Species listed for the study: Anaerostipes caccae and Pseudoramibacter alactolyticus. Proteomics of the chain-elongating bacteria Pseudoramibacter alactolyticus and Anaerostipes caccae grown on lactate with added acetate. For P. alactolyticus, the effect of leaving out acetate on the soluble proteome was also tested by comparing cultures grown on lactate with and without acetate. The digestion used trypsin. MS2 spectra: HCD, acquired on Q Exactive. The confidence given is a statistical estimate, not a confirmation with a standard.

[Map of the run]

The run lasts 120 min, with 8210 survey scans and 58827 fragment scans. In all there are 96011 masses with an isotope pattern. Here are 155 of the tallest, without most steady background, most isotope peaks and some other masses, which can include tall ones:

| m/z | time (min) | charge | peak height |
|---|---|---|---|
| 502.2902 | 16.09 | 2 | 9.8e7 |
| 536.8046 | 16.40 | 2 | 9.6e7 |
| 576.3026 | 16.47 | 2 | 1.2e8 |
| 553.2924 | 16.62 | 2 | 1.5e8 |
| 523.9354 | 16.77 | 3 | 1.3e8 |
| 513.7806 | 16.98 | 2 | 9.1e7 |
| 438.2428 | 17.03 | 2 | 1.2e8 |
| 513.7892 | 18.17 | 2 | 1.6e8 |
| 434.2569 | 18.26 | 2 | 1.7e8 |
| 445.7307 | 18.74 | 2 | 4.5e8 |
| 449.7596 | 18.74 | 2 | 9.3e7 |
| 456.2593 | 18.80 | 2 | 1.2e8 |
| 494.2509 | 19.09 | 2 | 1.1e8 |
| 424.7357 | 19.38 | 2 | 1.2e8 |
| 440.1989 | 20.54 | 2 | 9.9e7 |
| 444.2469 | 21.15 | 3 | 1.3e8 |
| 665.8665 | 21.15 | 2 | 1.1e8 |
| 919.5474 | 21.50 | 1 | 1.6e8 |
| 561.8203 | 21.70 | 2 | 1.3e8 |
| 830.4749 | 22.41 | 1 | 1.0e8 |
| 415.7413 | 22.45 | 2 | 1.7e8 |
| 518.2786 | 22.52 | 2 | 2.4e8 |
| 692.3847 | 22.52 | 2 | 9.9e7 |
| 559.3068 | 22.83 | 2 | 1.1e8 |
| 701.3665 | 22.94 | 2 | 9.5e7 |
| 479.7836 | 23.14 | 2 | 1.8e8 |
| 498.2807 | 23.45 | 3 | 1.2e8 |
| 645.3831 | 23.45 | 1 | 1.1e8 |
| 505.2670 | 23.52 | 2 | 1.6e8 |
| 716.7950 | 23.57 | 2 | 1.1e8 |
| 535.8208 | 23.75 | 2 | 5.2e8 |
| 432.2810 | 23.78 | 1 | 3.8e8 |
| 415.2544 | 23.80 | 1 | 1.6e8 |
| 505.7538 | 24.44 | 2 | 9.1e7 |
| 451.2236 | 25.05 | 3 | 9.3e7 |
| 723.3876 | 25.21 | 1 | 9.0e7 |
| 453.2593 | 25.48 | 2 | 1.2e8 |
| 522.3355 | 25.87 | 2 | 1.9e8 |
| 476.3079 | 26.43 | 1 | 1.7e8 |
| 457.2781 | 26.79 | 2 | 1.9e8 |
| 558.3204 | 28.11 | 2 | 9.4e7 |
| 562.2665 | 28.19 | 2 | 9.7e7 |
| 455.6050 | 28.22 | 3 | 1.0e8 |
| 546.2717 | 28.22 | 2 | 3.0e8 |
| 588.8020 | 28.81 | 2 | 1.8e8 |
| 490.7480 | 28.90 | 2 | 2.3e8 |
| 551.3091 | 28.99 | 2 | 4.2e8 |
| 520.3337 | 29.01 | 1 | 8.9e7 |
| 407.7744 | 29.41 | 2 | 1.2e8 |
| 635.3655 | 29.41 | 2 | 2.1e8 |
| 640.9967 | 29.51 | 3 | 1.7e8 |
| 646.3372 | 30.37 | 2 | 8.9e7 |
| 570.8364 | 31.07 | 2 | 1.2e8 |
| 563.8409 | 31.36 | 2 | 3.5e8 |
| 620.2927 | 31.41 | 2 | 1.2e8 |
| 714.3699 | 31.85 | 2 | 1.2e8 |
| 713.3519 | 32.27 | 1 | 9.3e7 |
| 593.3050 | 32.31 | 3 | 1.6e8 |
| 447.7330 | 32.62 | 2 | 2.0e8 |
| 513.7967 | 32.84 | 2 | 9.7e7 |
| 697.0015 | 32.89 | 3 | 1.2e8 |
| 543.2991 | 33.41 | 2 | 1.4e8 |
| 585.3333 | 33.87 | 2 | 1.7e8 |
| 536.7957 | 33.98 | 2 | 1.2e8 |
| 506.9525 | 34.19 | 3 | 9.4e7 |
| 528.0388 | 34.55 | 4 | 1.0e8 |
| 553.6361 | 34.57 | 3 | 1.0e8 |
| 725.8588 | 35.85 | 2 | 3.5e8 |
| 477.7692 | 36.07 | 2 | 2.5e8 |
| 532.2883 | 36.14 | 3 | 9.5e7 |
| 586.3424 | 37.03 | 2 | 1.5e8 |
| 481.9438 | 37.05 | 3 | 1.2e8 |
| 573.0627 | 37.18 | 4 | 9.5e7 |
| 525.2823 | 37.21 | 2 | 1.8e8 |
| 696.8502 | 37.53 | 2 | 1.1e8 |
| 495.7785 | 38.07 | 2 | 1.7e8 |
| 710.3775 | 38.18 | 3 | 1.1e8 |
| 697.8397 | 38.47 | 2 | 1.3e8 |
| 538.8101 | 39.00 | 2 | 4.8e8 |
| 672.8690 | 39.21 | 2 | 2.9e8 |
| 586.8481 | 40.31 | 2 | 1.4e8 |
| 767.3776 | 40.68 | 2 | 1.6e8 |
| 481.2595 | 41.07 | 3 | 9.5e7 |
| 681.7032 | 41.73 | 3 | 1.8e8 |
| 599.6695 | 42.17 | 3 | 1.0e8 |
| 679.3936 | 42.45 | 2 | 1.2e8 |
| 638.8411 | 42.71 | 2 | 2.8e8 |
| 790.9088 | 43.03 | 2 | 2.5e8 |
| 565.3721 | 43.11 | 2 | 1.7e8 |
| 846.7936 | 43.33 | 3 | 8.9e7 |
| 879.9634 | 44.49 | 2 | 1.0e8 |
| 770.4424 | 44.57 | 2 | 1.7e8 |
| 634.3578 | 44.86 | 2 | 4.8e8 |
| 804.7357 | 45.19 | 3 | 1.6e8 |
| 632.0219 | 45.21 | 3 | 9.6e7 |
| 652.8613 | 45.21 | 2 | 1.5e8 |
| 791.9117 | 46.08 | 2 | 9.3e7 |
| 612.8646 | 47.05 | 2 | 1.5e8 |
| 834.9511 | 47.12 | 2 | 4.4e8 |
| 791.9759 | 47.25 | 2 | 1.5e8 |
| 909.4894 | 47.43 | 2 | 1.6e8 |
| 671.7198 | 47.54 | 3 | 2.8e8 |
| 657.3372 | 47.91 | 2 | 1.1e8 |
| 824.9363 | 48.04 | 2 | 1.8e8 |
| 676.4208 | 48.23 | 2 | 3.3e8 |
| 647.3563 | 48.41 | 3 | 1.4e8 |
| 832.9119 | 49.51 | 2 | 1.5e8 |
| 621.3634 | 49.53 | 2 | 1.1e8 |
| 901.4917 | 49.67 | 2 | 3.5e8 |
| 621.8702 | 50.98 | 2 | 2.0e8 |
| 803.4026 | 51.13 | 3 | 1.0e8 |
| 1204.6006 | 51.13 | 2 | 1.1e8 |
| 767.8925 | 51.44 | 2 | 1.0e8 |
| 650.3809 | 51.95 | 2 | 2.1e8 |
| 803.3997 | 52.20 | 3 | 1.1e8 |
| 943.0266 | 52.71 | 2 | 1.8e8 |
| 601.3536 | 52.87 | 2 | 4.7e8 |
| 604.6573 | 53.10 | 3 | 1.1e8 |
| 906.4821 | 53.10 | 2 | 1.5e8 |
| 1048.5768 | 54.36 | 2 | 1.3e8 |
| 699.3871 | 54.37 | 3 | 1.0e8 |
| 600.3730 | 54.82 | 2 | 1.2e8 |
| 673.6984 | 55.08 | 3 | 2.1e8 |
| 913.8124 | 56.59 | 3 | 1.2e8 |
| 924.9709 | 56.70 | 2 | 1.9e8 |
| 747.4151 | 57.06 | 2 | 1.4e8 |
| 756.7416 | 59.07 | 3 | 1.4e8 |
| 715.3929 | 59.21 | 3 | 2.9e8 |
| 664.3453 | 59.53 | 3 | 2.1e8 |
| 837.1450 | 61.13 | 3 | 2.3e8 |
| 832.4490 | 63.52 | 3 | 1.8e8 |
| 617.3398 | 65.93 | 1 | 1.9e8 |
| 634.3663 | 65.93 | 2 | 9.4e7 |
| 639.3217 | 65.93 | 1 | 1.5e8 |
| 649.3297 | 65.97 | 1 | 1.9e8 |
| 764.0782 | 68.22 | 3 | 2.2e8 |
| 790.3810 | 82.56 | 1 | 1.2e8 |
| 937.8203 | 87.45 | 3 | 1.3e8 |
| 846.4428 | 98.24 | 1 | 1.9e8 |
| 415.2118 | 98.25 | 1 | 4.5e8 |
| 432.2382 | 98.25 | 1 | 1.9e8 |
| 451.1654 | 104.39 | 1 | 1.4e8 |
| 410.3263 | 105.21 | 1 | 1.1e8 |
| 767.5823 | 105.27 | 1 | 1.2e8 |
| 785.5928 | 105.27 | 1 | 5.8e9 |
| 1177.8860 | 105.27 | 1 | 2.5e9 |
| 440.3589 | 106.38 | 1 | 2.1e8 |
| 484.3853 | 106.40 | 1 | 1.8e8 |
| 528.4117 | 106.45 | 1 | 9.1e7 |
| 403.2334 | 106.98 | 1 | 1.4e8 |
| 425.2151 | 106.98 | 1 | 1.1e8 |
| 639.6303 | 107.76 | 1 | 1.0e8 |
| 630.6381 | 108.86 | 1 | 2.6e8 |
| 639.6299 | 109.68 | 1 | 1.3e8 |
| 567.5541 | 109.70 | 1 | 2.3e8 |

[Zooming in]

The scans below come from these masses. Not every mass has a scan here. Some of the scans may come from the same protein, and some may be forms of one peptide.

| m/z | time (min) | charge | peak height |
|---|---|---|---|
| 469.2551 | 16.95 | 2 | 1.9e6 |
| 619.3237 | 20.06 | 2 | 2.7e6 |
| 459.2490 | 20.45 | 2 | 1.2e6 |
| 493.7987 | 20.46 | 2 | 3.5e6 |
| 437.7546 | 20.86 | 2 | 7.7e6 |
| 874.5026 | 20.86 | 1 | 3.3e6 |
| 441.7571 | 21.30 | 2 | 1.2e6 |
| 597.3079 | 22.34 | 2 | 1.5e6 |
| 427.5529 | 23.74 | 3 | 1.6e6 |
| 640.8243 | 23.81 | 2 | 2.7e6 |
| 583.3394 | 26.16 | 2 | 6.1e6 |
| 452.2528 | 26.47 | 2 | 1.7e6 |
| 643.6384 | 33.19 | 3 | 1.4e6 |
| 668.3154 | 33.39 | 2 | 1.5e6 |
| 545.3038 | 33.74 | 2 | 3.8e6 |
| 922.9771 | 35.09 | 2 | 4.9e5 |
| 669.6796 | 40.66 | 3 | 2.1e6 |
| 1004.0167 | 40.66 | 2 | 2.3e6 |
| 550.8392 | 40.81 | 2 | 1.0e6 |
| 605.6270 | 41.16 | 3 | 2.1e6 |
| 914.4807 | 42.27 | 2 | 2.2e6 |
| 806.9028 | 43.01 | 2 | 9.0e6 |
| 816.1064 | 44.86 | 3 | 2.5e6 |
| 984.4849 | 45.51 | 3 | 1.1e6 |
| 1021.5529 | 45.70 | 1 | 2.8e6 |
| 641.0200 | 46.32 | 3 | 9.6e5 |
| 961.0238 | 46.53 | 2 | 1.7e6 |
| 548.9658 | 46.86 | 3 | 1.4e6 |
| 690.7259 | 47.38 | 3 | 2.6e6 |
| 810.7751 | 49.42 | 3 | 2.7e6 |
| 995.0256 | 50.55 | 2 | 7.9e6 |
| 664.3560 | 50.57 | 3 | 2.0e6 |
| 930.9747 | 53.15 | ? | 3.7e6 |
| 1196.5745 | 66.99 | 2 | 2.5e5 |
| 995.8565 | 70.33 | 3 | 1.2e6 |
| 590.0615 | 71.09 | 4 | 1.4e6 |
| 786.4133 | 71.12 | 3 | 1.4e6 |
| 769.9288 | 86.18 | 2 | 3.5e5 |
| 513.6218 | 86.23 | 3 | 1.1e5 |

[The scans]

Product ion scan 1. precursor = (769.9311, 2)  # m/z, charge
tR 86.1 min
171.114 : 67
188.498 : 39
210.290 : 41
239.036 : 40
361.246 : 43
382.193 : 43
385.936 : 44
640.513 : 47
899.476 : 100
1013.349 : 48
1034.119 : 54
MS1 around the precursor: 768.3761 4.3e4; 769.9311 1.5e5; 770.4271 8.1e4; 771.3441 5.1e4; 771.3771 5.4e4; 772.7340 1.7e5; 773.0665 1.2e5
Fragment annotation: 361.246 = y3 +TLK; 899.476 = y7; 171.114 = b2 +GL
Rank 1: GLLNELYDLFTLK
Conf.: 0.90

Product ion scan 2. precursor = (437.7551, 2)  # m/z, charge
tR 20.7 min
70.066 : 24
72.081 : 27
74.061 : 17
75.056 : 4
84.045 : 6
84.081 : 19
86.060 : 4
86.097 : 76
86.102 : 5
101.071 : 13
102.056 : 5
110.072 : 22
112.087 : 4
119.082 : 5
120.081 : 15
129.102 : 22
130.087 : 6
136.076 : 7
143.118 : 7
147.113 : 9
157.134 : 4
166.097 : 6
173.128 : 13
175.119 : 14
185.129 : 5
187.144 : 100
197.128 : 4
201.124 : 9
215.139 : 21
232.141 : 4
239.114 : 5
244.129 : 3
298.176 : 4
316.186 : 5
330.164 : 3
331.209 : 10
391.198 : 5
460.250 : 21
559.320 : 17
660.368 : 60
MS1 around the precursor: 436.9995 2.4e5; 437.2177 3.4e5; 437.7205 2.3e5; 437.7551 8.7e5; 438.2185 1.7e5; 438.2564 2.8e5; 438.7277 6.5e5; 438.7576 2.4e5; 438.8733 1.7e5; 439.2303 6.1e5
Fragment annotation: 175.119 = y1 +R; 232.141 = y2 +G; 331.209 = y3 +V; 460.250 = y4 +E; 559.320 = y5 +V; 660.368 = y6 +T; 215.139 = b2 +TL; 316.186 = b3 +T; 197.128 = b2-H2O; 298.176 = b3-H2O; 74.061 = a1; 187.144 = a2; 173.128 = TV-CO internal; 201.124 = TV internal; 330.164 = TVE internal; 72.081 = imm V; 84.045 = imm E-H2O; 86.097 = imm L/I; 102.056 = imm E; 112.087 = imm R-NH3
Rank 1: TLTVEVGR
Conf.: 0.99

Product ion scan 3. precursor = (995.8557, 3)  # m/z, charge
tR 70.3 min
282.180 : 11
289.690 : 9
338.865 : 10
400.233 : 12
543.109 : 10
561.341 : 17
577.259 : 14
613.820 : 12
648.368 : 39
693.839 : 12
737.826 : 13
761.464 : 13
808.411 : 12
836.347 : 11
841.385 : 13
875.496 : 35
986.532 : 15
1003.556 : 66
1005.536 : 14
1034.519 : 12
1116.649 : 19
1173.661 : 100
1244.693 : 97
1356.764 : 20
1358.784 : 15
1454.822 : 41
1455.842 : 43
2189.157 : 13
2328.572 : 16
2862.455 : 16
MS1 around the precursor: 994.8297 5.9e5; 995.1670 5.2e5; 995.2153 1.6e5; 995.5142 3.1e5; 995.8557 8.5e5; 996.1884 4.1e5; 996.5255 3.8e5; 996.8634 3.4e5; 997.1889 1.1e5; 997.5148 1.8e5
Fragment annotation: 561.341 = y5; 648.368 = y6 +S; 761.464 = y7 +L; 875.496 = y8 +N; 1003.556 = y9 +Q; 1116.649 = y10 +L; 1173.661 = y11 +G; 1244.693 = y12 +A; 1454.822 = y14 +PI; 577.259 = b5; 986.532 = y9-NH3; 282.180 = PIA internal
Rank 1: VFDSQLYTYGIENPIAGLQNLSATTLR selected as M+1
Conf.: 0.90

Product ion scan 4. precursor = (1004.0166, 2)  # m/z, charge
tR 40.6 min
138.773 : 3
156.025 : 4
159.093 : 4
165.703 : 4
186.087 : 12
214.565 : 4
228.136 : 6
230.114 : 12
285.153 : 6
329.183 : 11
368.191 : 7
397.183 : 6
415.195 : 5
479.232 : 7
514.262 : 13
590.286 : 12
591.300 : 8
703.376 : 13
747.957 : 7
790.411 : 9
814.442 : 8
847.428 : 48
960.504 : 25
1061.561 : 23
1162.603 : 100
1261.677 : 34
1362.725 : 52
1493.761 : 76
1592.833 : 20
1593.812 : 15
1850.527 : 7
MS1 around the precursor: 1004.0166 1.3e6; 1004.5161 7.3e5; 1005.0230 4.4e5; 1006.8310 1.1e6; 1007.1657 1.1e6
Fragment annotation: 590.286 = y5; 703.376 = y6 +L; 790.411 = y7 +S; 847.428 = y8 +G; 960.504 = y9 +L; 1061.561 = y10 +T; 1162.603 = y11 +T; 1261.677 = y12 +V; 1362.725 = y13 +T; 1493.761 = y14 +M; 1592.833 = y15 +V; 186.087 = b2 +GQ; 415.195 = b4 +TQ; 514.262 = b5 +V; 397.183 = b4-H2O; 228.136 = QV internal; 230.114 = QT internal; 329.183 = TQV internal
Rank 1: GQTQVMTVTTLGSLSEAQR
Conf.: 0.99

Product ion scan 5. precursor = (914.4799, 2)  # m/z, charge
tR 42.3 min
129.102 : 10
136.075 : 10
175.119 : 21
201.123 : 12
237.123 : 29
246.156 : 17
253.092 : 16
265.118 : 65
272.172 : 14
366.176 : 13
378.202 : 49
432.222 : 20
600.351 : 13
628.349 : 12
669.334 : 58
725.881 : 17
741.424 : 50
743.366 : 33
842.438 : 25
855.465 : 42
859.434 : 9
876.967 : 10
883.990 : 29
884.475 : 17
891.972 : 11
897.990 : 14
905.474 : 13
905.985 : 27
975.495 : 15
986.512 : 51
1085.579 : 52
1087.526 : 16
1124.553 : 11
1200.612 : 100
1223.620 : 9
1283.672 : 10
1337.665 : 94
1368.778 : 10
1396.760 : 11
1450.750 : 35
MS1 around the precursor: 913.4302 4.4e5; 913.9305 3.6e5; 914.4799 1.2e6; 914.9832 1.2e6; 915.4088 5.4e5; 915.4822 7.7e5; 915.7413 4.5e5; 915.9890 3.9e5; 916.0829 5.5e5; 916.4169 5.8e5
Fragment annotation: 175.119 = y1 +R; 246.156 = y2 +A; 432.222 = y4 +GE; 741.424 = y7 +PVI; 855.465 = y8 +N; 986.512 = y9 +M; 1085.579 = y10 +V; 1200.612 = y11 +D; 1337.665 = y12 +H; 669.334 = y12 2+; 1450.750 = y13 +L; 725.881 = y13 2+; 265.118 = b2 +TY; 378.202 = b3 +I; 628.349 = b5 +LH; 743.366 = b6 +D; 842.438 = b7 +V; 1087.526 = b9 +MN; 237.123 = a2; 600.351 = a5; 905.474 = precursor-H2O 2+; 253.092 = HD internal; 366.176 = LHD internal; 136.075 = imm Y
Rank 1: TYILHDVMNPVIGEAR
Conf.: 0.99

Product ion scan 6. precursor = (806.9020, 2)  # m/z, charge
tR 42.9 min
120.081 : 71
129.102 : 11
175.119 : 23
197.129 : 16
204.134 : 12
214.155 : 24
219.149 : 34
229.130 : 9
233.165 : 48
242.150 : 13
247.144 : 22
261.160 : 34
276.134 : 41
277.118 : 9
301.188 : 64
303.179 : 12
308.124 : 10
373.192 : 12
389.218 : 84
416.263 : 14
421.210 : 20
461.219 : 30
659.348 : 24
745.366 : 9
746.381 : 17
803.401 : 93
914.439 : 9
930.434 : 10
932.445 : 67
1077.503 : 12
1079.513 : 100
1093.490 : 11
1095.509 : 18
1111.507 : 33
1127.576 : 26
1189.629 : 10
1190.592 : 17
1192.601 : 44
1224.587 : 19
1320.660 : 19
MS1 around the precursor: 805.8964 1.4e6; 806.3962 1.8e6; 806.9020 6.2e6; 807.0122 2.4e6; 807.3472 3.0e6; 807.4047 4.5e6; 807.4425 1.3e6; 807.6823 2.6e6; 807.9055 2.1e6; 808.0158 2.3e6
Fragment annotation: no assignments
Rank 1: no peptide assigned

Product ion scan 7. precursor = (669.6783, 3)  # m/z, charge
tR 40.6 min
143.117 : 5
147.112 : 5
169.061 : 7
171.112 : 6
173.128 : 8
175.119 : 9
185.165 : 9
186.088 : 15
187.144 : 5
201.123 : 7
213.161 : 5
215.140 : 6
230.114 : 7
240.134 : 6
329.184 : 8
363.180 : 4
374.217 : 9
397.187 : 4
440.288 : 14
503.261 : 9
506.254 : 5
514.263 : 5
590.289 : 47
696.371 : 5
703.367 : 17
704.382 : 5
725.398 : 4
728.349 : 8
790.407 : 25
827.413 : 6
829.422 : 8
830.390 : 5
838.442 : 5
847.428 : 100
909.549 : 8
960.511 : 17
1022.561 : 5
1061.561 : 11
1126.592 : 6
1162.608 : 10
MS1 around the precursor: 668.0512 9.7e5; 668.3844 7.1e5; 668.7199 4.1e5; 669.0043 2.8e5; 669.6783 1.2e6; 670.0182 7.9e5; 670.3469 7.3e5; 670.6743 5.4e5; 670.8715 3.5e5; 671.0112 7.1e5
Same neutral mass as scan 4, in a different charge state and at about the same time. The peaks in common include scan 4's b5, y5, y6, y7, y8, y9, y10 and y11.
Fragment annotation: 175.119 = y1 +R; 374.217 = y3 +AQ; 503.261 = y4 +E; 590.289 = y5 +S; 703.367 = y6 +L; 790.407 = y7 +S; 847.428 = y8 +G; 960.511 = y9 +L; 1061.561 = y10 +T; 1162.608 = y11 +T; 186.088 = b2 +GQ; 514.263 = b5 +TQV; 829.422 = y8-H2O; 169.061 = b2-NH3; 397.187 = b4-H2O; 728.349 = b7-H2O; 827.413 = b8-H2O; 143.117 = LG-CO internal; 171.112 = LG internal; 173.128 = TV-CO internal; 187.144 = TL-CO internal; 201.123 = TV internal; 215.140 = TL internal; 230.114 = QT internal; 329.184 = TQV internal
Rank 1: GQTQVMTVTTLGSLSEAQR
Conf.: 0.99

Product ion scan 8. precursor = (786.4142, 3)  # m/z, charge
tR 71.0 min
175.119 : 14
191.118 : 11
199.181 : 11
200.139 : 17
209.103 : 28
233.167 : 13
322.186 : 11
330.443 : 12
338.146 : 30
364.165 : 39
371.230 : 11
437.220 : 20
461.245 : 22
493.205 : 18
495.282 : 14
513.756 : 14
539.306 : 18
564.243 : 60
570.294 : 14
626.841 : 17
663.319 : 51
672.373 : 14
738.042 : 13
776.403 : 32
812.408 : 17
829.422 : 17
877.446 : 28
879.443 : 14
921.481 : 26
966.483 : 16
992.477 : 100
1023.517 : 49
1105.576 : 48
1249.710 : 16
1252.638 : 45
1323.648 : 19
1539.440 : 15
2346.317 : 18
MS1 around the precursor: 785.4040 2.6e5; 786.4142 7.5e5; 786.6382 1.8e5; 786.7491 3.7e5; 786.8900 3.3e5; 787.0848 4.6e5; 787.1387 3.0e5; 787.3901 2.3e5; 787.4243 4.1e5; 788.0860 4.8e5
Fragment annotation: 364.165 = y3 +C[Carbamidomethyl]GK; 493.205 = y4 +E; 564.243 = y5 +A; 663.319 = y6 +V; 776.403 = y7 +I; 877.446 = y8 +T; 992.477 = y9 +D; 1105.576 = y10 +I; 1252.638 = y11 +F; 1323.648 = y12 +A; 209.103 = b2 +AH; 338.146 = b3 +E; 437.220 = b4 +V; 921.481 = b8; 461.245 = b8 2+; 626.841 = b11 2+ +IAF; 371.230 = KEI internal
Rank 1: AHEVNKEIIAFIDTIVAEC[Carbamidomethyl]GK
Conf.: 0.99

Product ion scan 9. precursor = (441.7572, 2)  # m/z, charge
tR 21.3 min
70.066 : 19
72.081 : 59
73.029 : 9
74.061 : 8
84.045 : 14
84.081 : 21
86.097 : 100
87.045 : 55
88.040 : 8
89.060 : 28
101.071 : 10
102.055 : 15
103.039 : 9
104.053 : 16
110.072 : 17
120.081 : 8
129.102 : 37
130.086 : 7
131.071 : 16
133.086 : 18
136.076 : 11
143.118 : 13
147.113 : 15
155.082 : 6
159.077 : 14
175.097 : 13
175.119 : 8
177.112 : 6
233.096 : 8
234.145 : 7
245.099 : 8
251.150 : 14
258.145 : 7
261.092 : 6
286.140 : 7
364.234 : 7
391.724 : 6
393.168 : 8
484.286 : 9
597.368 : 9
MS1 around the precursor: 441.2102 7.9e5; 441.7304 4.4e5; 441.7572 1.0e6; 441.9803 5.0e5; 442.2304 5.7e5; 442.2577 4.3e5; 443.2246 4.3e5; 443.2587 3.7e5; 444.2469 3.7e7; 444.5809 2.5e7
Fragment annotation: 147.113 = y1 +K; 234.145 = y2 +S; 484.286 = y4 +HI; 597.368 = y5 +I; 286.140 = b3 +DGL; 129.102 = y1-H2O; 130.086 = y1-NH3; 88.040 = a1; 258.145 = a3; 364.234 = LIH internal; 84.081 = imm K-NH3; 86.097 = imm L/I; 110.072 = imm H
Rank 1: DGLIHISK
Conf.: 0.99

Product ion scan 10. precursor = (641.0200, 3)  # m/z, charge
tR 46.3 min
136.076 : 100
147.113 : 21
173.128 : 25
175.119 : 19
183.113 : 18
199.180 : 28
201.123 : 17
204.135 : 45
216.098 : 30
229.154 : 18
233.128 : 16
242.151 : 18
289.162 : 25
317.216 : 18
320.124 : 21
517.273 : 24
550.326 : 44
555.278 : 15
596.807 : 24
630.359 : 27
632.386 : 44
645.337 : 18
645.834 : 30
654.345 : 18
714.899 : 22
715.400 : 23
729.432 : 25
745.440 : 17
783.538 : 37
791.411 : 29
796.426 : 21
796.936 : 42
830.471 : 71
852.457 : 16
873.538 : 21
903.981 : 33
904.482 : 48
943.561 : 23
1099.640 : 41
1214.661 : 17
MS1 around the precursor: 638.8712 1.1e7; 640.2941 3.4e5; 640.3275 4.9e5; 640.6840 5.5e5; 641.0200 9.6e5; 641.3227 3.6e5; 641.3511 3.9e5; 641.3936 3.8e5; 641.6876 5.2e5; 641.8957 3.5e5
Fragment annotation: 147.113 = y1 +K; 204.135 = y2 +G; 317.216 = y3 +I; 745.440 = y7; 873.538 = y8 +K; 1099.640 = y10 +PE; 550.326 = y10 2+; 1214.661 = y11 +D; 714.899 = y13 2+ +TI; 796.426 = y14 2+ +Y; 903.981 = y16 2+ +SQ; 201.123 = b2 +IS; 183.113 = b2-H2O; 173.128 = a2; 216.098 = SQ internal; 136.076 = imm Y; 715.400 = y13 2+ isotope; 904.482 = y16 2+ isotope
Rank 1: ISQYTIDPEKISEVIGK selected as M+1
Conf.: 0.99

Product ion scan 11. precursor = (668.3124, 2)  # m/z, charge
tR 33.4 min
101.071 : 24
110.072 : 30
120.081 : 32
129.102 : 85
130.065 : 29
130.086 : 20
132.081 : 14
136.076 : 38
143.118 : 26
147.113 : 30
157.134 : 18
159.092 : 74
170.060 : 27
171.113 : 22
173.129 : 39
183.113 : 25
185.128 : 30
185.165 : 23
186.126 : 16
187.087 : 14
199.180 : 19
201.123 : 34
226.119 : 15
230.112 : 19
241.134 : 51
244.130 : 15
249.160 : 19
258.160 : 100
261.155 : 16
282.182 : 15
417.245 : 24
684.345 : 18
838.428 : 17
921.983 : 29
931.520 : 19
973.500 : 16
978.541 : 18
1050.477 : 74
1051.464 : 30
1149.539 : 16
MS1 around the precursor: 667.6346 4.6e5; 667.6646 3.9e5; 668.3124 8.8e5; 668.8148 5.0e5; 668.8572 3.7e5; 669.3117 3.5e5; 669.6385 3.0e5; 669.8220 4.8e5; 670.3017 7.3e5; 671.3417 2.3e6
Fragment annotation: 147.113 = y1 +K; 261.155 = y2 +N; 417.245 = y4 +GV; 1050.477 = y9; 1149.539 = y10 +V; 129.102 = y1-H2O; 130.086 = y1-NH3; 244.130 = y2-NH3; 258.160 = a2; 159.092 = imm W
Rank 1: WVDC[Carbamidomethyl]MNLGVNK
Conf.: 0.99

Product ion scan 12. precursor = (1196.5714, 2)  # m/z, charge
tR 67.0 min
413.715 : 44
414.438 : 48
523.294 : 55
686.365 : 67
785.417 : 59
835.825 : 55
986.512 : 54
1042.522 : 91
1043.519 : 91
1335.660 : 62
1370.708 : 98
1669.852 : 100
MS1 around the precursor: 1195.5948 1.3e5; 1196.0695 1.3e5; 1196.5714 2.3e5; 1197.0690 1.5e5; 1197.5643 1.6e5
Fragment annotation: 523.294 = y4; 785.417 = y6 +VY; 1042.522 = y9 +GEA; 1370.708 = y12 +SQI; 1669.852 = y14 +WL; 1043.519 = y9 isotope
Rank 1: YADNEEWLSQIGEAVYTFQK selected as M+1
Conf.: 0.90

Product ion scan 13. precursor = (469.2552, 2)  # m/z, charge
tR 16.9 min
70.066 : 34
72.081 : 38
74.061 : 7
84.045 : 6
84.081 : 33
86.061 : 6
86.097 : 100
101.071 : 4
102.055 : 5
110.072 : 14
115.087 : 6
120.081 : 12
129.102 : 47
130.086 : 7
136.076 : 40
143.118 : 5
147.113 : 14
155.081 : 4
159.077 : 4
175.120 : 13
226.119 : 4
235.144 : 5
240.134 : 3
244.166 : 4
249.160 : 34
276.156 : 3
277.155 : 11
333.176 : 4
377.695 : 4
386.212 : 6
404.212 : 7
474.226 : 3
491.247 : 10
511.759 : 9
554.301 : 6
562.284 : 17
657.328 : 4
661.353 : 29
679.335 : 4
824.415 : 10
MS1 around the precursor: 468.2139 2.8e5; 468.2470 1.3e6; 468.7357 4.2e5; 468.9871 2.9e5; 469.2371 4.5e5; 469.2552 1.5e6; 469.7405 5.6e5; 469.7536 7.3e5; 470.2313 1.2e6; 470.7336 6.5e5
Fragment annotation: 147.113 = y1 +K; 276.156 = y2 +E; 333.176 = y3 +G; 404.212 = y4 +A; 491.247 = y5 +S; 562.284 = y6 +A; 661.353 = y7 +V; 824.415 = y8 +Y; 277.155 = b2 +IY; 129.102 = y1-H2O; 130.086 = y1-NH3; 249.160 = a2; 159.077 = AS internal; 72.081 = imm V; 84.045 = imm E-H2O; 84.081 = imm K-NH3; 86.097 = imm L/I; 102.055 = imm E; 136.076 = imm Y
Rank 1: IYVASAGEK
Conf.: 0.99

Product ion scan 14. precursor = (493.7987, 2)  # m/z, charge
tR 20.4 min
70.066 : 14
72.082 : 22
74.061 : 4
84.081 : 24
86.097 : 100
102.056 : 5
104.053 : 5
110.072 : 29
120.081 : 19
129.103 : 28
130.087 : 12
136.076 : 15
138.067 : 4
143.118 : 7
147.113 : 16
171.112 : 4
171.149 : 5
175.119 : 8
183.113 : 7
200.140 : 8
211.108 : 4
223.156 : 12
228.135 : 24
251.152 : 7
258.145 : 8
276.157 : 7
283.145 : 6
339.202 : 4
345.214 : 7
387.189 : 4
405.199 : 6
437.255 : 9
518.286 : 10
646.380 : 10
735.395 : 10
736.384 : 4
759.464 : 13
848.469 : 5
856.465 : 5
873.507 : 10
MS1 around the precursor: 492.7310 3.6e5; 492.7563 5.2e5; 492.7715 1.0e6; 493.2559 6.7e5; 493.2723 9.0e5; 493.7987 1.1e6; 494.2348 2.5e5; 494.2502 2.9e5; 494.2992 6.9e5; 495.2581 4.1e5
Fragment annotation: 147.113 = y1 +K; 276.157 = y2 +E; 405.199 = y3 +E; 518.286 = y4 +L; 646.380 = y5 +K; 759.464 = y6 +L; 873.507 = y7 +N; 437.255 = y7 2+; 228.135 = b2 +IN; 129.103 = y1-H2O; 130.087 = y1-NH3; 258.145 = y2-H2O; 387.189 = y3-H2O; 211.108 = b2-NH3; 200.140 = a2; 84.081 = imm K-NH3; 86.097 = imm L/I; 102.056 = imm E
Rank 1: INLKLEEK
Conf.: 0.99

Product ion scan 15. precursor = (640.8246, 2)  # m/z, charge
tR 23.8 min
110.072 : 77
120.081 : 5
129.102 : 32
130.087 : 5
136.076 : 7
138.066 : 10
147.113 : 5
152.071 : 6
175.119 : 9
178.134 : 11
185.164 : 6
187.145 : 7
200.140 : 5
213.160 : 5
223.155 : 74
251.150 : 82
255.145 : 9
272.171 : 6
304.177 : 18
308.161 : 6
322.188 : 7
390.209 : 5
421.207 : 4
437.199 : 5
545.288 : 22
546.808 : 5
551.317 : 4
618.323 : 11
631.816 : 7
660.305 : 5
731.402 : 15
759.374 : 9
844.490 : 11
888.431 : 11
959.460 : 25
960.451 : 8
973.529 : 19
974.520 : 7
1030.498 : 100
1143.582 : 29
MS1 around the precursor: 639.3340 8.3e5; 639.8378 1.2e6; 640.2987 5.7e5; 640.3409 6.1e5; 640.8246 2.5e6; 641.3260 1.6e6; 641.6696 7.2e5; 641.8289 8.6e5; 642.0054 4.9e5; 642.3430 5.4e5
Fragment annotation: 175.119 = y1 +R; 272.171 = y2 +P; 545.288 = y4 +C[Carbamidomethyl]L; 660.305 = y5 +D; 759.374 = y6 +V; 888.431 = y7 +E; 959.460 = y8 +A; 1030.498 = y9 +A; 1143.582 = y10 +L; 251.150 = b2 +HL; 322.188 = b3 +A; 255.145 = y2-NH3; 304.177 = b3-H2O; 223.155 = a2; 631.816 = precursor-H2O 2+; 110.072 = imm H
Rank 1: HLAAEVDC[Carbamidomethyl]LPR
Conf.: 0.99

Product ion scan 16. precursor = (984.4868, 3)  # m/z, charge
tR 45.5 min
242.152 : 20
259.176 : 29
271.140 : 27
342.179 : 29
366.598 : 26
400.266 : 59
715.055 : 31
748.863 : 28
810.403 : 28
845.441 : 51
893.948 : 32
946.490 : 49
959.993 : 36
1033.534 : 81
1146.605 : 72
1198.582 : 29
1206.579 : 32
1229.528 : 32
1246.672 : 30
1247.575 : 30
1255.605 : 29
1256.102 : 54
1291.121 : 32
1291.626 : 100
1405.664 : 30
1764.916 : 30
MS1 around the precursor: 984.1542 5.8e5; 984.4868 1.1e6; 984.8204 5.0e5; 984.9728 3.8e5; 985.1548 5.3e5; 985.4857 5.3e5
Fragment annotation: 400.266 = y3 +KPR; 845.441 = y8; 946.490 = y9 +T; 1033.534 = y10 +S; 1146.605 = y11 +L; 1255.605 = y24 2+; 1291.121 = y25 2+ +A; 242.152 = b3 +VAA; 271.140 = AAQ internal; 342.179 = AAQA internal; 1256.102 = y24 2+ isotope; 1291.626 = y25 2+ isotope
Rank 1: VAAQAN[Deamidated]GAAFMHYGDTVVLSTATASDKPR selected as M+1
Conf.: 0.90

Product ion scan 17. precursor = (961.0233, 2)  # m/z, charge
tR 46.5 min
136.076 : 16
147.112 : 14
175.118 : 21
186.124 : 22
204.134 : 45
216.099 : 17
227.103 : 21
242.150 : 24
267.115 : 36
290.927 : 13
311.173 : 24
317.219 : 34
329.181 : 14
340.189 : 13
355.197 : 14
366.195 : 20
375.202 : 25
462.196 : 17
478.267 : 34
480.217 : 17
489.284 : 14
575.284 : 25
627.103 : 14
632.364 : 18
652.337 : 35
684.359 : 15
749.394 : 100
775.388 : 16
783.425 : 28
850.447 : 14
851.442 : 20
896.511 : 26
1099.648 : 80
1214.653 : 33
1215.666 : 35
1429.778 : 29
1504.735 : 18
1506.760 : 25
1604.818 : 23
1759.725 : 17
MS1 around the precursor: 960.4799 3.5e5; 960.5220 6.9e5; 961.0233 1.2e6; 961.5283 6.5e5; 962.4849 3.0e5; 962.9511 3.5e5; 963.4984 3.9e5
Fragment annotation: 147.112 = y1 +K; 204.134 = y2 +G; 317.219 = y3 +I; 632.364 = y6 +SEV; 1099.648 = y10; 1214.653 = y11 +D; 329.181 = b3 +ISQ; 1504.735 = b13; 186.124 = y2-H2O; 851.442 = y15-H2O 2+; 311.173 = b3-H2O; 575.284 = b5-H2O; 850.447 = b15-NH3 2+; 355.197 = PEK internal; 684.359 = PEKISE internal; 136.076 = imm Y; 1215.666 = y11 isotope
Rank 1: ISQYTIDPEKISEVIGK selected as M+1
Conf.: 0.99

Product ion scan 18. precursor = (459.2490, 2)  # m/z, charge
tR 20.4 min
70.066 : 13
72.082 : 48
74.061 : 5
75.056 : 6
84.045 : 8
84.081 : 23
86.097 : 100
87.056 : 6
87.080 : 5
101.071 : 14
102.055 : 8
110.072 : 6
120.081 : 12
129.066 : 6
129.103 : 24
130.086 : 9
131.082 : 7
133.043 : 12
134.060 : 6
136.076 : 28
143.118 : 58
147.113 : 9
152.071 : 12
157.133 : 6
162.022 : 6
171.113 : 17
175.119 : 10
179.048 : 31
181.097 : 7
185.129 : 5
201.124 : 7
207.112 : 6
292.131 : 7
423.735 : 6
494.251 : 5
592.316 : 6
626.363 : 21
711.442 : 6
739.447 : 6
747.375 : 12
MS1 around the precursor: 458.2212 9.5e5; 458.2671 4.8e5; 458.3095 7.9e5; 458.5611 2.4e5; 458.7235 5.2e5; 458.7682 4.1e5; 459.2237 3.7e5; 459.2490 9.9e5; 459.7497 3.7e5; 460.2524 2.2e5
Fragment annotation: 179.048 = y1 +C[Carbamidomethyl]; 292.131 = y2 +L; 747.375 = y6; 423.735 = y7 2+ +V; 171.113 = b2 +AV; 626.363 = b6; 739.447 = b7 +L; 143.118 = a2; 72.082 = imm V; 84.045 = imm E-H2O; 86.097 = imm L/I; 102.055 = imm E; 133.043 = imm C(cam)
Rank 1: AVLRGELC[Carbamidomethyl]
Conf.: 0.90

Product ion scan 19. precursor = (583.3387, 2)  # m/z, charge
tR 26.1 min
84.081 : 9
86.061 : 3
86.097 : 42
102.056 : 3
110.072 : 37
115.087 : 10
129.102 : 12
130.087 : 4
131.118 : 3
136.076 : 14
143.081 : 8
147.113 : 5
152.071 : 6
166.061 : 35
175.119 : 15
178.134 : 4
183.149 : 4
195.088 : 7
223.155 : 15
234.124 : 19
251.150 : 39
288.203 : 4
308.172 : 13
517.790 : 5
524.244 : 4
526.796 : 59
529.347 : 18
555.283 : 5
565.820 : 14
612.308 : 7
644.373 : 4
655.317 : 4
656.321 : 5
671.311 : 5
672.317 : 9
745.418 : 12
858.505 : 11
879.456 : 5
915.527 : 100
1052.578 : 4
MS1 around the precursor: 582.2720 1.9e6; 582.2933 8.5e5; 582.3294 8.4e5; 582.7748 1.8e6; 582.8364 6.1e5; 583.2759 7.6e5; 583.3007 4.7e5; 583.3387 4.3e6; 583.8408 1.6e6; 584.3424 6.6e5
Fragment annotation: 175.119 = y1 +R; 288.203 = y2 +I; 529.347 = y4 +QI; 644.373 = y5 +D; 745.418 = y6 +T; 858.505 = y7 +L; 915.527 = y8 +G; 1052.578 = y9 +H; 526.796 = y9 2+; 251.150 = b2 +IH; 308.172 = b3 +G; 517.790 = y9-H2O 2+; 223.155 = a2; 195.088 = HG internal; 86.097 = imm L/I; 110.072 = imm H
Rank 1: IHGLTDQIIR
Conf.: 0.99

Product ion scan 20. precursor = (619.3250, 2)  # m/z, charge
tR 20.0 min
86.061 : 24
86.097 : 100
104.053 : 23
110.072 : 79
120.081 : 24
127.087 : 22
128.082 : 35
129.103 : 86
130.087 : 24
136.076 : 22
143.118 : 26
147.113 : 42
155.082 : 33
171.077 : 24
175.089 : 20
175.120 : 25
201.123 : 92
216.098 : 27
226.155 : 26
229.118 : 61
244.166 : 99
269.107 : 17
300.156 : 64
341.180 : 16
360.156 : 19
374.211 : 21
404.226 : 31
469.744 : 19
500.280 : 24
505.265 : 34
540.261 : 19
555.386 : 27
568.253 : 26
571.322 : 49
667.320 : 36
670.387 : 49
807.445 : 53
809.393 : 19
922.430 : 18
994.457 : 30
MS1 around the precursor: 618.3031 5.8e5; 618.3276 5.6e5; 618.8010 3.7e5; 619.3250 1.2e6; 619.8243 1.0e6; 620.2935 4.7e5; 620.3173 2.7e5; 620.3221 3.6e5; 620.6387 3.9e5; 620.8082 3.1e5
Fragment annotation: 147.113 = y1 +K; 244.166 = y2 +P; 500.280 = y5 +AAN; 571.322 = y6 +A; 670.387 = y7 +V; 807.445 = y8 +H; 404.226 = y8 2+; 469.744 = y9 2+ +M; 505.265 = y10 2+ +A; 229.118 = b2 +DI; 300.156 = b3 +A; 568.253 = b5 +MH; 667.320 = b6 +V; 809.393 = b8 +AA; 129.103 = y1-H2O; 130.087 = y1-NH3; 226.155 = y2-H2O; 341.180 = y3-NH3; 201.123 = a2; 540.261 = a5; 269.107 = MH internal; 86.097 = imm L/I; 104.053 = imm M; 110.072 = imm H
Rank 1: DIAMHVAAANPK
Conf.: 0.99

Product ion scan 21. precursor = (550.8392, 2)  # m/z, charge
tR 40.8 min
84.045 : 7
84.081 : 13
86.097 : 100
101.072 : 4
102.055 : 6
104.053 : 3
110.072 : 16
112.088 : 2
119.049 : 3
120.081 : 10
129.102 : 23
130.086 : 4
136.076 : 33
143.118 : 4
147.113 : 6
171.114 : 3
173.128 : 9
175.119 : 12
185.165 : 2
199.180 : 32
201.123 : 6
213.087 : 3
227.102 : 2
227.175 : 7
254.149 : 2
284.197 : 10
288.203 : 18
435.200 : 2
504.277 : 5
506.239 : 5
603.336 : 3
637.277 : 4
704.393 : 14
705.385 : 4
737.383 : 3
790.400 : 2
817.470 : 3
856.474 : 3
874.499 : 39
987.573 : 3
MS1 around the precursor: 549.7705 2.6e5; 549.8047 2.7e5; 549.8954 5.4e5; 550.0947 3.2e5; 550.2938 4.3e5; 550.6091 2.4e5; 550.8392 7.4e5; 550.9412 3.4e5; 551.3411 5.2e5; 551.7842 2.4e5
Fragment annotation: 175.119 = y1 +R; 288.203 = y2 +L; 504.277 = y4 +TD; 704.393 = y6 +TV; 817.470 = y7 +L; 874.499 = y8 +G; 227.175 = b2 +II; 284.197 = b3 +G; 199.180 = a2; 143.118 = IG-CO internal; 171.114 = IG internal; 173.128 = TV-CO internal; 201.123 = TV internal; 86.097 = imm L/I; 112.088 = imm R-NH3
Rank 1: IIGLTVTDLR
Conf.: 0.99

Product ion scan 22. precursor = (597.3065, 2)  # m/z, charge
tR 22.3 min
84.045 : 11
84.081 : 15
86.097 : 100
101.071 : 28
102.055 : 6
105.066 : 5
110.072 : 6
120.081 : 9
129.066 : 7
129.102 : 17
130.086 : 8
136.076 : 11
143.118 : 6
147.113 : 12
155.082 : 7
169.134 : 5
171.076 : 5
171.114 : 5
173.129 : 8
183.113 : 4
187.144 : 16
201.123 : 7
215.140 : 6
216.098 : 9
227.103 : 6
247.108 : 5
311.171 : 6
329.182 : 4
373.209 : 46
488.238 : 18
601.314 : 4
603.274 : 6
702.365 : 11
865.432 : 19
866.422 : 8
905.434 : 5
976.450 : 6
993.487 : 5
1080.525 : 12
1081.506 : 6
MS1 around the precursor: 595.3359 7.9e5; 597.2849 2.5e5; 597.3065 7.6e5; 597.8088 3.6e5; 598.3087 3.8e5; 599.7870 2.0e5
Fragment annotation: 147.113 = y1 +K; 373.209 = y3 +PE; 488.238 = y4 +D; 601.314 = y5 +I; 702.365 = y6 +T; 865.432 = y7 +Y; 993.487 = y8 +Q; 1080.525 = y9 +S; 201.123 = b2 +IS; 329.182 = b3 +Q; 129.102 = y1-H2O; 130.086 = y1-NH3; 976.450 = y8-NH3; 183.113 = b2-H2O; 311.171 = b3-H2O; 173.129 = a2; 187.144 = TI-CO internal; 215.140 = TI internal; 216.098 = SQ internal; 227.103 = PE internal; 84.045 = imm E-H2O; 84.081 = imm K-NH3; 86.097 = imm L/I; 101.071 = imm Q; 102.055 = imm E; 136.076 = imm Y
Rank 1: ISQYTIDPEK
Conf.: 0.99

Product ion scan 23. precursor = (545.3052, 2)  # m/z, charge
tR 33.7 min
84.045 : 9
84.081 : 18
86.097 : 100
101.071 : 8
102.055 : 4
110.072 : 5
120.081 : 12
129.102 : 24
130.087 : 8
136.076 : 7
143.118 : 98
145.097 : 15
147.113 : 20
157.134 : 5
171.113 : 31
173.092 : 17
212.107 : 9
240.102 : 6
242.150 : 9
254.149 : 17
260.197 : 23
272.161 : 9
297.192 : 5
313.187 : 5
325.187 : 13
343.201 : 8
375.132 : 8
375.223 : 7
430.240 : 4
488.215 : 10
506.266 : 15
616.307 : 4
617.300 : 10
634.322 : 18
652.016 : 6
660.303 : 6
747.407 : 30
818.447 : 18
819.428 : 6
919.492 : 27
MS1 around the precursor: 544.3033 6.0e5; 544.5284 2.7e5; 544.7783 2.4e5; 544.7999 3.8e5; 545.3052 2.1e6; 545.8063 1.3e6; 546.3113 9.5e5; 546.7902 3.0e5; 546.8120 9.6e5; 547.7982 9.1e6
Fragment annotation: 147.113 = y1 +K; 260.197 = y2 +I; 375.223 = y3 +D; 506.266 = y4 +M; 634.322 = y5 +Q; 747.407 = y6 +I; 818.447 = y7 +A; 919.492 = y8 +T; 171.113 = b2 +GI; 272.161 = b3 +T; 343.201 = b4 +A; 129.102 = y1-H2O; 130.087 = y1-NH3; 616.307 = y5-H2O; 617.300 = y5-NH3; 254.149 = b3-H2O; 325.187 = b4-H2O; 143.118 = a2; 145.097 = TA-CO internal; 173.092 = TA internal; 242.150 = IQ internal; 313.187 = AIQ internal; 375.132 = QMD internal; 488.215 = IQMD internal; 84.045 = imm Q-NH3; 84.081 = imm K-NH3; 86.097 = imm L/I; 101.071 = imm Q
Rank 1: GITAIQMDIK
Conf.: 0.99

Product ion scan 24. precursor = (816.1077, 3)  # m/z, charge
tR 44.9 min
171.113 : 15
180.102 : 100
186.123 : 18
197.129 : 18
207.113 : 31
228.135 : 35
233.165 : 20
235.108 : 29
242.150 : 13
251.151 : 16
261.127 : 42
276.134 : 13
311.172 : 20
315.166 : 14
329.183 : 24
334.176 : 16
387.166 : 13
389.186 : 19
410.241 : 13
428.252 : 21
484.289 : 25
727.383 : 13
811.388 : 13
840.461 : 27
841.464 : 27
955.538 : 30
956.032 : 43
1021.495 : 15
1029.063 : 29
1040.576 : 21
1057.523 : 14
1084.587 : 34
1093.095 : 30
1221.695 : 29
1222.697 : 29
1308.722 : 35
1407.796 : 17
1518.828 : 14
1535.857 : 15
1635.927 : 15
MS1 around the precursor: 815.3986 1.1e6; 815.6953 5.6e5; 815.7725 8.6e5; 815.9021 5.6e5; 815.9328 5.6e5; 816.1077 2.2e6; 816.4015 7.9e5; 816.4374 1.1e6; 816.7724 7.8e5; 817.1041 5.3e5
Fragment annotation: 484.289 = y4; 1221.695 = y11; 1308.722 = y12 +S; 1407.796 = y13 +V; 1535.857 = y14 +Q; 955.538 = y18 2+; 1029.063 = y19 2+ +F; 1093.095 = y20 2+ +Q; 261.127 = b2 +IM[Oxidation]; 389.186 = b3 +Q; 811.388 = b7; 1518.828 = y14-NH3; 1084.587 = y20-NH3 2+; 197.129 = b2-CH4SO; 276.134 = FGA internal; 315.166 = QVS internal; 956.032 = y18 2+ isotope; 1222.697 = y11 isotope
Rank 1: IM[Oxidation]QFGAFVQVSPNKDGLIHISK selected as M+1
Conf.: 0.90

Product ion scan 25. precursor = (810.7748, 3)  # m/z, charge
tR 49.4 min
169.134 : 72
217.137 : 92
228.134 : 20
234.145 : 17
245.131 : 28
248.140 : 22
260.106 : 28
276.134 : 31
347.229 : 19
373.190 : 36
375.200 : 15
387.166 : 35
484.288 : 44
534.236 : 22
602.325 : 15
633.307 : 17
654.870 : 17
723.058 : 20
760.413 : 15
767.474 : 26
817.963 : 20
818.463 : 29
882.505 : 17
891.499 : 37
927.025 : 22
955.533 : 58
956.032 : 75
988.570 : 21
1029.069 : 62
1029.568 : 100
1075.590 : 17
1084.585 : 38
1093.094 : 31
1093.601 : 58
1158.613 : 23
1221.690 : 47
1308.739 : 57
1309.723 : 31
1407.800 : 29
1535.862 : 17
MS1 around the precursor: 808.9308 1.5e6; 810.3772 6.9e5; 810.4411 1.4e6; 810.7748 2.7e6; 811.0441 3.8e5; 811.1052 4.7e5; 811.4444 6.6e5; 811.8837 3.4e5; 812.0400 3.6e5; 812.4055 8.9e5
Fragment annotation: 234.145 = y2 +SK; 347.229 = y3 +I; 484.288 = y4 +H; 767.474 = y7 +GLI; 882.505 = y8 +D; 1221.690 = y11 +PNK; 1308.739 = y12 +S; 654.870 = y12 2+; 1407.800 = y13 +V; 1535.862 = y14 +Q; 817.963 = y15 2+ +V; 891.499 = y16 2+ +F; 927.025 = y17 2+ +A; 955.533 = y18 2+ +G; 1029.069 = y19 2+ +F; 1093.094 = y20 2+ +Q; 1158.613 = y21 2+ +M; 245.131 = b2 +IM; 373.190 = b3 +Q; 1084.585 = y20-NH3 2+; 217.137 = a2; 228.134 = VQ internal; 248.140 = QF-CO internal; 260.106 = MQ internal; 276.134 = QF internal; 375.200 = FVQ internal; 818.463 = y15 2+ isotope; 956.032 = y18 2+ isotope; 1029.568 = y19 2+ isotope; 1093.601 = y20 2+ isotope
Rank 1: IMQFGAFVQVSPNKDGLIHISK selected as M+1
Conf.: 0.99

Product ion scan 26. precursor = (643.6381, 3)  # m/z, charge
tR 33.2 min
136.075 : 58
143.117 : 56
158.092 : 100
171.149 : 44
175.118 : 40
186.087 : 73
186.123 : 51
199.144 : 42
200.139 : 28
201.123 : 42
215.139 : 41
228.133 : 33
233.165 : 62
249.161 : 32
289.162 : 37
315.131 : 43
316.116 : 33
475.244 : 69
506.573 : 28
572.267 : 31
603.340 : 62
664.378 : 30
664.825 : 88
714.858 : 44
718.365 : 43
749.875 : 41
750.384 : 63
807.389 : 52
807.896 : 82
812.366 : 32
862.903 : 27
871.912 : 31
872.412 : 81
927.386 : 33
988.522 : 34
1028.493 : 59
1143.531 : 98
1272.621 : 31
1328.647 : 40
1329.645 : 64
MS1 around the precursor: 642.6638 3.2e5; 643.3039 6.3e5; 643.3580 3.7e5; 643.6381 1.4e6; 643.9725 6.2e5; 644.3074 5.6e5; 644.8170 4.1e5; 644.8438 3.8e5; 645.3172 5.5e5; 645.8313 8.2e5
Fragment annotation: 175.118 = y1 +R; 289.162 = y3 +GG; 475.244 = y4 +W; 603.340 = y5 +K; 718.365 = y6 +D; 1028.493 = y8 +FY; 1143.531 = y9 +D; 572.267 = y9 2+; 1328.647 = y11 +GK; 664.825 = y11 2+; 749.875 = y13 2+ +AV; 807.389 = y14 2+ +D; 871.912 = y15 2+ +E; 186.087 = b2 +NA; 315.131 = b3 +E; 862.903 = y15-H2O 2+; 158.092 = a2; 186.123 = GK internal; 228.133 = AVG internal; 316.116 = AED internal; 136.075 = imm Y; 807.896 = y14 2+ isotope; 872.412 = y15 2+ isotope; 1329.645 = y11 isotope
Rank 1: NAEDAVGKDFYDKWGGR selected as M+1
Conf.: 0.99

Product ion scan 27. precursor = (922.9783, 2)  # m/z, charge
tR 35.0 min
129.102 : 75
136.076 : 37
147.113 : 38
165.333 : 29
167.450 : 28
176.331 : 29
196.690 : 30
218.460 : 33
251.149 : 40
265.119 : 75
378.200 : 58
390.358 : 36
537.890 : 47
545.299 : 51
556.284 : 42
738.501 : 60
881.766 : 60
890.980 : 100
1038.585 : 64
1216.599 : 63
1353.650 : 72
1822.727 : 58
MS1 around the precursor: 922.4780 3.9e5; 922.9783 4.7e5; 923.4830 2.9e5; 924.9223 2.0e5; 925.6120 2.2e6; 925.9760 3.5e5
Fragment annotation: 545.299 = y5; 1216.599 = y11; 1353.650 = y12 +H; 265.119 = b2 +TY; 378.200 = b3 +I; 136.076 = imm Y
Rank 1: TYILHDVM[Oxidation]NPVIGEAR selected as M+1
Conf.: 0.85

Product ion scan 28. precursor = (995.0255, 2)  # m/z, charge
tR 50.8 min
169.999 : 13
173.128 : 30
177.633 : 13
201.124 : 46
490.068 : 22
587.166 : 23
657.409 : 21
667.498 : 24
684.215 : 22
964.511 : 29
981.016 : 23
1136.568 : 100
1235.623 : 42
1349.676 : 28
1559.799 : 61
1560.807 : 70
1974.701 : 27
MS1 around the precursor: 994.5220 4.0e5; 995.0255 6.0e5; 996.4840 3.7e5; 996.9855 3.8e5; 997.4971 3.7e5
Fragment annotation: 964.511 = y8; 1136.568 = y10 +GD; 1235.623 = y11 +V; 1349.676 = y12 +N; 1559.799 = y14 +PL; 201.124 = b2 +SI; 173.128 = a2; 1560.807 = y14 isotope
Rank 1: SIVEPLNVGDIYEGEVVR selected as M+1
Conf.: 0.90

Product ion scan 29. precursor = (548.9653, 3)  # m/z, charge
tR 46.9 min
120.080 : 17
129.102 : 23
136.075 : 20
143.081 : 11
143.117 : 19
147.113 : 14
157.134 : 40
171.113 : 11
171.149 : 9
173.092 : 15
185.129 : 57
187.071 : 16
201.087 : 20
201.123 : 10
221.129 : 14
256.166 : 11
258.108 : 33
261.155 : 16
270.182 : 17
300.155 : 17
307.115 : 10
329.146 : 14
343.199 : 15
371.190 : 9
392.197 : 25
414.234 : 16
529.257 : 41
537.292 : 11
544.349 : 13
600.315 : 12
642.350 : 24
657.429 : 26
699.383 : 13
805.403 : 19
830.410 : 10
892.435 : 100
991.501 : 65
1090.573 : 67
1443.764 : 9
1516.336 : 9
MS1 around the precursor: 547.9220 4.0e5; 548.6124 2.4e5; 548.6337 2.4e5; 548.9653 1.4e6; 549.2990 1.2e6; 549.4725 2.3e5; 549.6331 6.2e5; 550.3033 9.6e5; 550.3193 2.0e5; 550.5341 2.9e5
Fragment annotation: 147.113 = y1 +K; 261.155 = y3 +GG; 392.197 = y4 +M; 529.257 = y5 +H; 805.403 = y7 +YI; 892.435 = y8 +S; 991.501 = y9 +V; 1090.573 = y10 +V; 185.129 = b2 +IA; 256.166 = b3 +A; 129.102 = y1-H2O; 157.134 = a2; 143.081 = AA internal; 143.117 = GI-CO internal; 171.113 = GI internal; 173.092 = AE-CO internal; 187.071 = EG internal; 201.087 = AE internal; 258.108 = AEG internal; 270.182 = GIV internal; 300.155 = EGI internal; 329.146 = AAEG internal; 371.190 = AEGI internal; 136.075 = imm Y
Rank 1: IAAEGIVVSYIHMGGK
Conf.: 0.99

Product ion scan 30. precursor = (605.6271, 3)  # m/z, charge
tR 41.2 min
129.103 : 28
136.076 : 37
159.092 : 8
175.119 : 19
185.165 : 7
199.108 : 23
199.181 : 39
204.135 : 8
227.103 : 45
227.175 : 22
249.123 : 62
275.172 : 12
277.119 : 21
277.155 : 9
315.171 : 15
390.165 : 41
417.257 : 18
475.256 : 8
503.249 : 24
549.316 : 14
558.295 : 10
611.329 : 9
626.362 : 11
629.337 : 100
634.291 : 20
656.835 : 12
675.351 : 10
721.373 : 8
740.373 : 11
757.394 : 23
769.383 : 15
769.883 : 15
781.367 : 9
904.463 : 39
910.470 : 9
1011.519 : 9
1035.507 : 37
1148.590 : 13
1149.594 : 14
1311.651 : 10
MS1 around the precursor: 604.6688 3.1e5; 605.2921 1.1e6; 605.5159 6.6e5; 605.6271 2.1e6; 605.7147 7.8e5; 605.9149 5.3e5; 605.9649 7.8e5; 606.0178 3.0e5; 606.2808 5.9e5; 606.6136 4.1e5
Fragment annotation: no assignments
Rank 1: no confident match

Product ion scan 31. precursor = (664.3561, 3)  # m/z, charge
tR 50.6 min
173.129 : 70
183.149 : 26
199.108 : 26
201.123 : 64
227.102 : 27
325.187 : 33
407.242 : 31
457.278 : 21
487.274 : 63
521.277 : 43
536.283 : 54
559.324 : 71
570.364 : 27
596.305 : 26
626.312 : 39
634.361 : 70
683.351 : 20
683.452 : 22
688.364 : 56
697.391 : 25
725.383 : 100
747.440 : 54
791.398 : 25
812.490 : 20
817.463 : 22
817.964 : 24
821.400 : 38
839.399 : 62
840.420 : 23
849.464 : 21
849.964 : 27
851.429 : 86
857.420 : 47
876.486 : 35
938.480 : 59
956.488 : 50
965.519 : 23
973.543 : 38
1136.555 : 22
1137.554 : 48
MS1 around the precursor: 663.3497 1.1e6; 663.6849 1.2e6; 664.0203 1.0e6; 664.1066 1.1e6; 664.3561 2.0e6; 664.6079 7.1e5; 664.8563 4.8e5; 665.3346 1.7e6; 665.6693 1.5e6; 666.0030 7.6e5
Fragment annotation: 559.324 = y5; 688.364 = y6 +E; 851.429 = y7 +Y; 1136.555 = y10 +GDI; 201.123 = b2 +SI; 173.129 = a2; 325.187 = PLN internal; 596.305 = PLNVGD internal; 1137.554 = y10 isotope
Rank 1: SIVEPLNVGDIYEGEVVR selected as M+3
Conf.: 0.90

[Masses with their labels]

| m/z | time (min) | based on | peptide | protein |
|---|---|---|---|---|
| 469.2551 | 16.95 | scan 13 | IYVASAGEK | Haloacid dehalogenase-like hydrolase (B0MAI6) |
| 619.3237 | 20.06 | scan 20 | DIAMHVAAANPK | tsf |
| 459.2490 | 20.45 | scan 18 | AVLRGELC[Carbamidomethyl] | Haloacid dehalogenase-like hydrolase (B0MAI6) |
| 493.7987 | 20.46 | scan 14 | INLKLEEK | pnp |
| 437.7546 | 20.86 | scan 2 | TLTVEVGR | pnp |
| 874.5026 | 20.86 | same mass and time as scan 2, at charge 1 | TLTVEVGR | pnp |
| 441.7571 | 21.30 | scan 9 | DGLIHISK | pnp |
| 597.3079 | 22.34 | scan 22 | ISQYTIDPEK | pnp |
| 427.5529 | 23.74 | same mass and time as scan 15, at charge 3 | HLAAEVDC[Carbamidomethyl]LPR | pnp |
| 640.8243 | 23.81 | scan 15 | HLAAEVDC[Carbamidomethyl]LPR | pnp |
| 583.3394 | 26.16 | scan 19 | IHGLTDQIIR | pnp |
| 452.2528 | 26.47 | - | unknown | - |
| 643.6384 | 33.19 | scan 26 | NAEDAVGKDFYDKWGGR selected as M+1 | Haloacid dehalogenase-like hydrolase (B0MAI6) |
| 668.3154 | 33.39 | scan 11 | WVDC[Carbamidomethyl]MNLGVNK | Haloacid dehalogenase-like hydrolase (B0MAI6) |
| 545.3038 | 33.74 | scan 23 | GITAIQMDIK | pnp |
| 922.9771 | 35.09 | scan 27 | TYILHDVM[Oxidation]NPVIGEAR selected as M+1 | pnp |
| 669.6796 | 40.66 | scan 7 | GQTQVMTVTTLGSLSEAQR | pnp |
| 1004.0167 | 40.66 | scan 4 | GQTQVMTVTTLGSLSEAQR | pnp |
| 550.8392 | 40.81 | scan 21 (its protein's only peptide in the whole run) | IIGLTVTDLR | Lipoprotein (B0MCS2) (rests on one peptide) |
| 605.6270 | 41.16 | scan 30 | unknown | - |
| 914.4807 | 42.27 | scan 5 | TYILHDVMNPVIGEAR | pnp |
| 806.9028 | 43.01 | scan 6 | unknown | - |
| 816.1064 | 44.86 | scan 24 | IM[Oxidation]QFGAFVQVSPNKDGLIHISK selected as M+1 | pnp |
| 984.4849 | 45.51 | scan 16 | VAAQAN[Deamidated]GAAFMHYGDTVVLSTATASDKPR selected as M+1 | pnp |
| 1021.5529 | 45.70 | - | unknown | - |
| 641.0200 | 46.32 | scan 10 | ISQYTIDPEKISEVIGK selected as M+1 | pnp |
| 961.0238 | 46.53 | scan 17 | ISQYTIDPEKISEVIGK selected as M+1 | pnp |
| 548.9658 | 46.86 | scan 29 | IAAEGIVVSYIHMGGK | tsf |
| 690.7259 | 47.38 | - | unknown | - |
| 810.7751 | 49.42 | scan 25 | IMQFGAFVQVSPNKDGLIHISK selected as M+1 | pnp |
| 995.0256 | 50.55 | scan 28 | SIVEPLNVGDIYEGEVVR selected as M+1 | pnp |
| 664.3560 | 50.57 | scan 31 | SIVEPLNVGDIYEGEVVR selected as M+3 | pnp |
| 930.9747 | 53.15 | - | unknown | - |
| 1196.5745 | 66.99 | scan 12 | YADNEEWLSQIGEAVYTFQK selected as M+1 | pnp |
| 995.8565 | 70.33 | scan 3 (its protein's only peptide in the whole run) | VFDSQLYTYGIENPIAGLQNLSATTLR selected as M+1 | SPFH/Band 7/PHB domain protein (E6MHI7) (rests on one peptide) |
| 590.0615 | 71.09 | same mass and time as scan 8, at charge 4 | AHEVNKEIIAFIDTIVAEC[Carbamidomethyl]GK | pnp |
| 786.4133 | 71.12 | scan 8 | AHEVNKEIIAFIDTIVAEC[Carbamidomethyl]GK | pnp |
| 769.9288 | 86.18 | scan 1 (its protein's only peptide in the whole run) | GLLNELYDLFTLK | ligA (rests on one peptide) |
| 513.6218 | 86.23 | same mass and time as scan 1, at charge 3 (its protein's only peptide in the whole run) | GLLNELYDLFTLK | ligA (rests on one peptide) |

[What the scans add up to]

- Scans 2, 4, 5, 7, 8, 9, 10, 12, 14, 15, 16, 17, 19, 22, 23, 24, 25, 27, 28 and 31: 15 peptides of Polyribonucleotide nucleotidyltransferase (pnp, B0M9S4, Anaerostipes caccae). These scans cover residues 31-67, 224-244, 298-317, 341-351, 361-379, 519-538, 549-564, 574-590, 633-672 and 704-711 of its 713 residues.
- Scans 11, 13, 18 and 26: 4 peptides of Haloacid dehalogenase-like hydrolase (ANACAC_00561, B0MAI6, Anaerostipes caccae). These scans cover residues 6-42 and 111-118 of its 118 residues.
- Scans 20 and 29: 2 peptides of Elongation factor Ts (tsf, E6MFE2, Pseudoramibacter alactolyticus). These scans cover residues 55-70 and 96-107 of its 216 residues.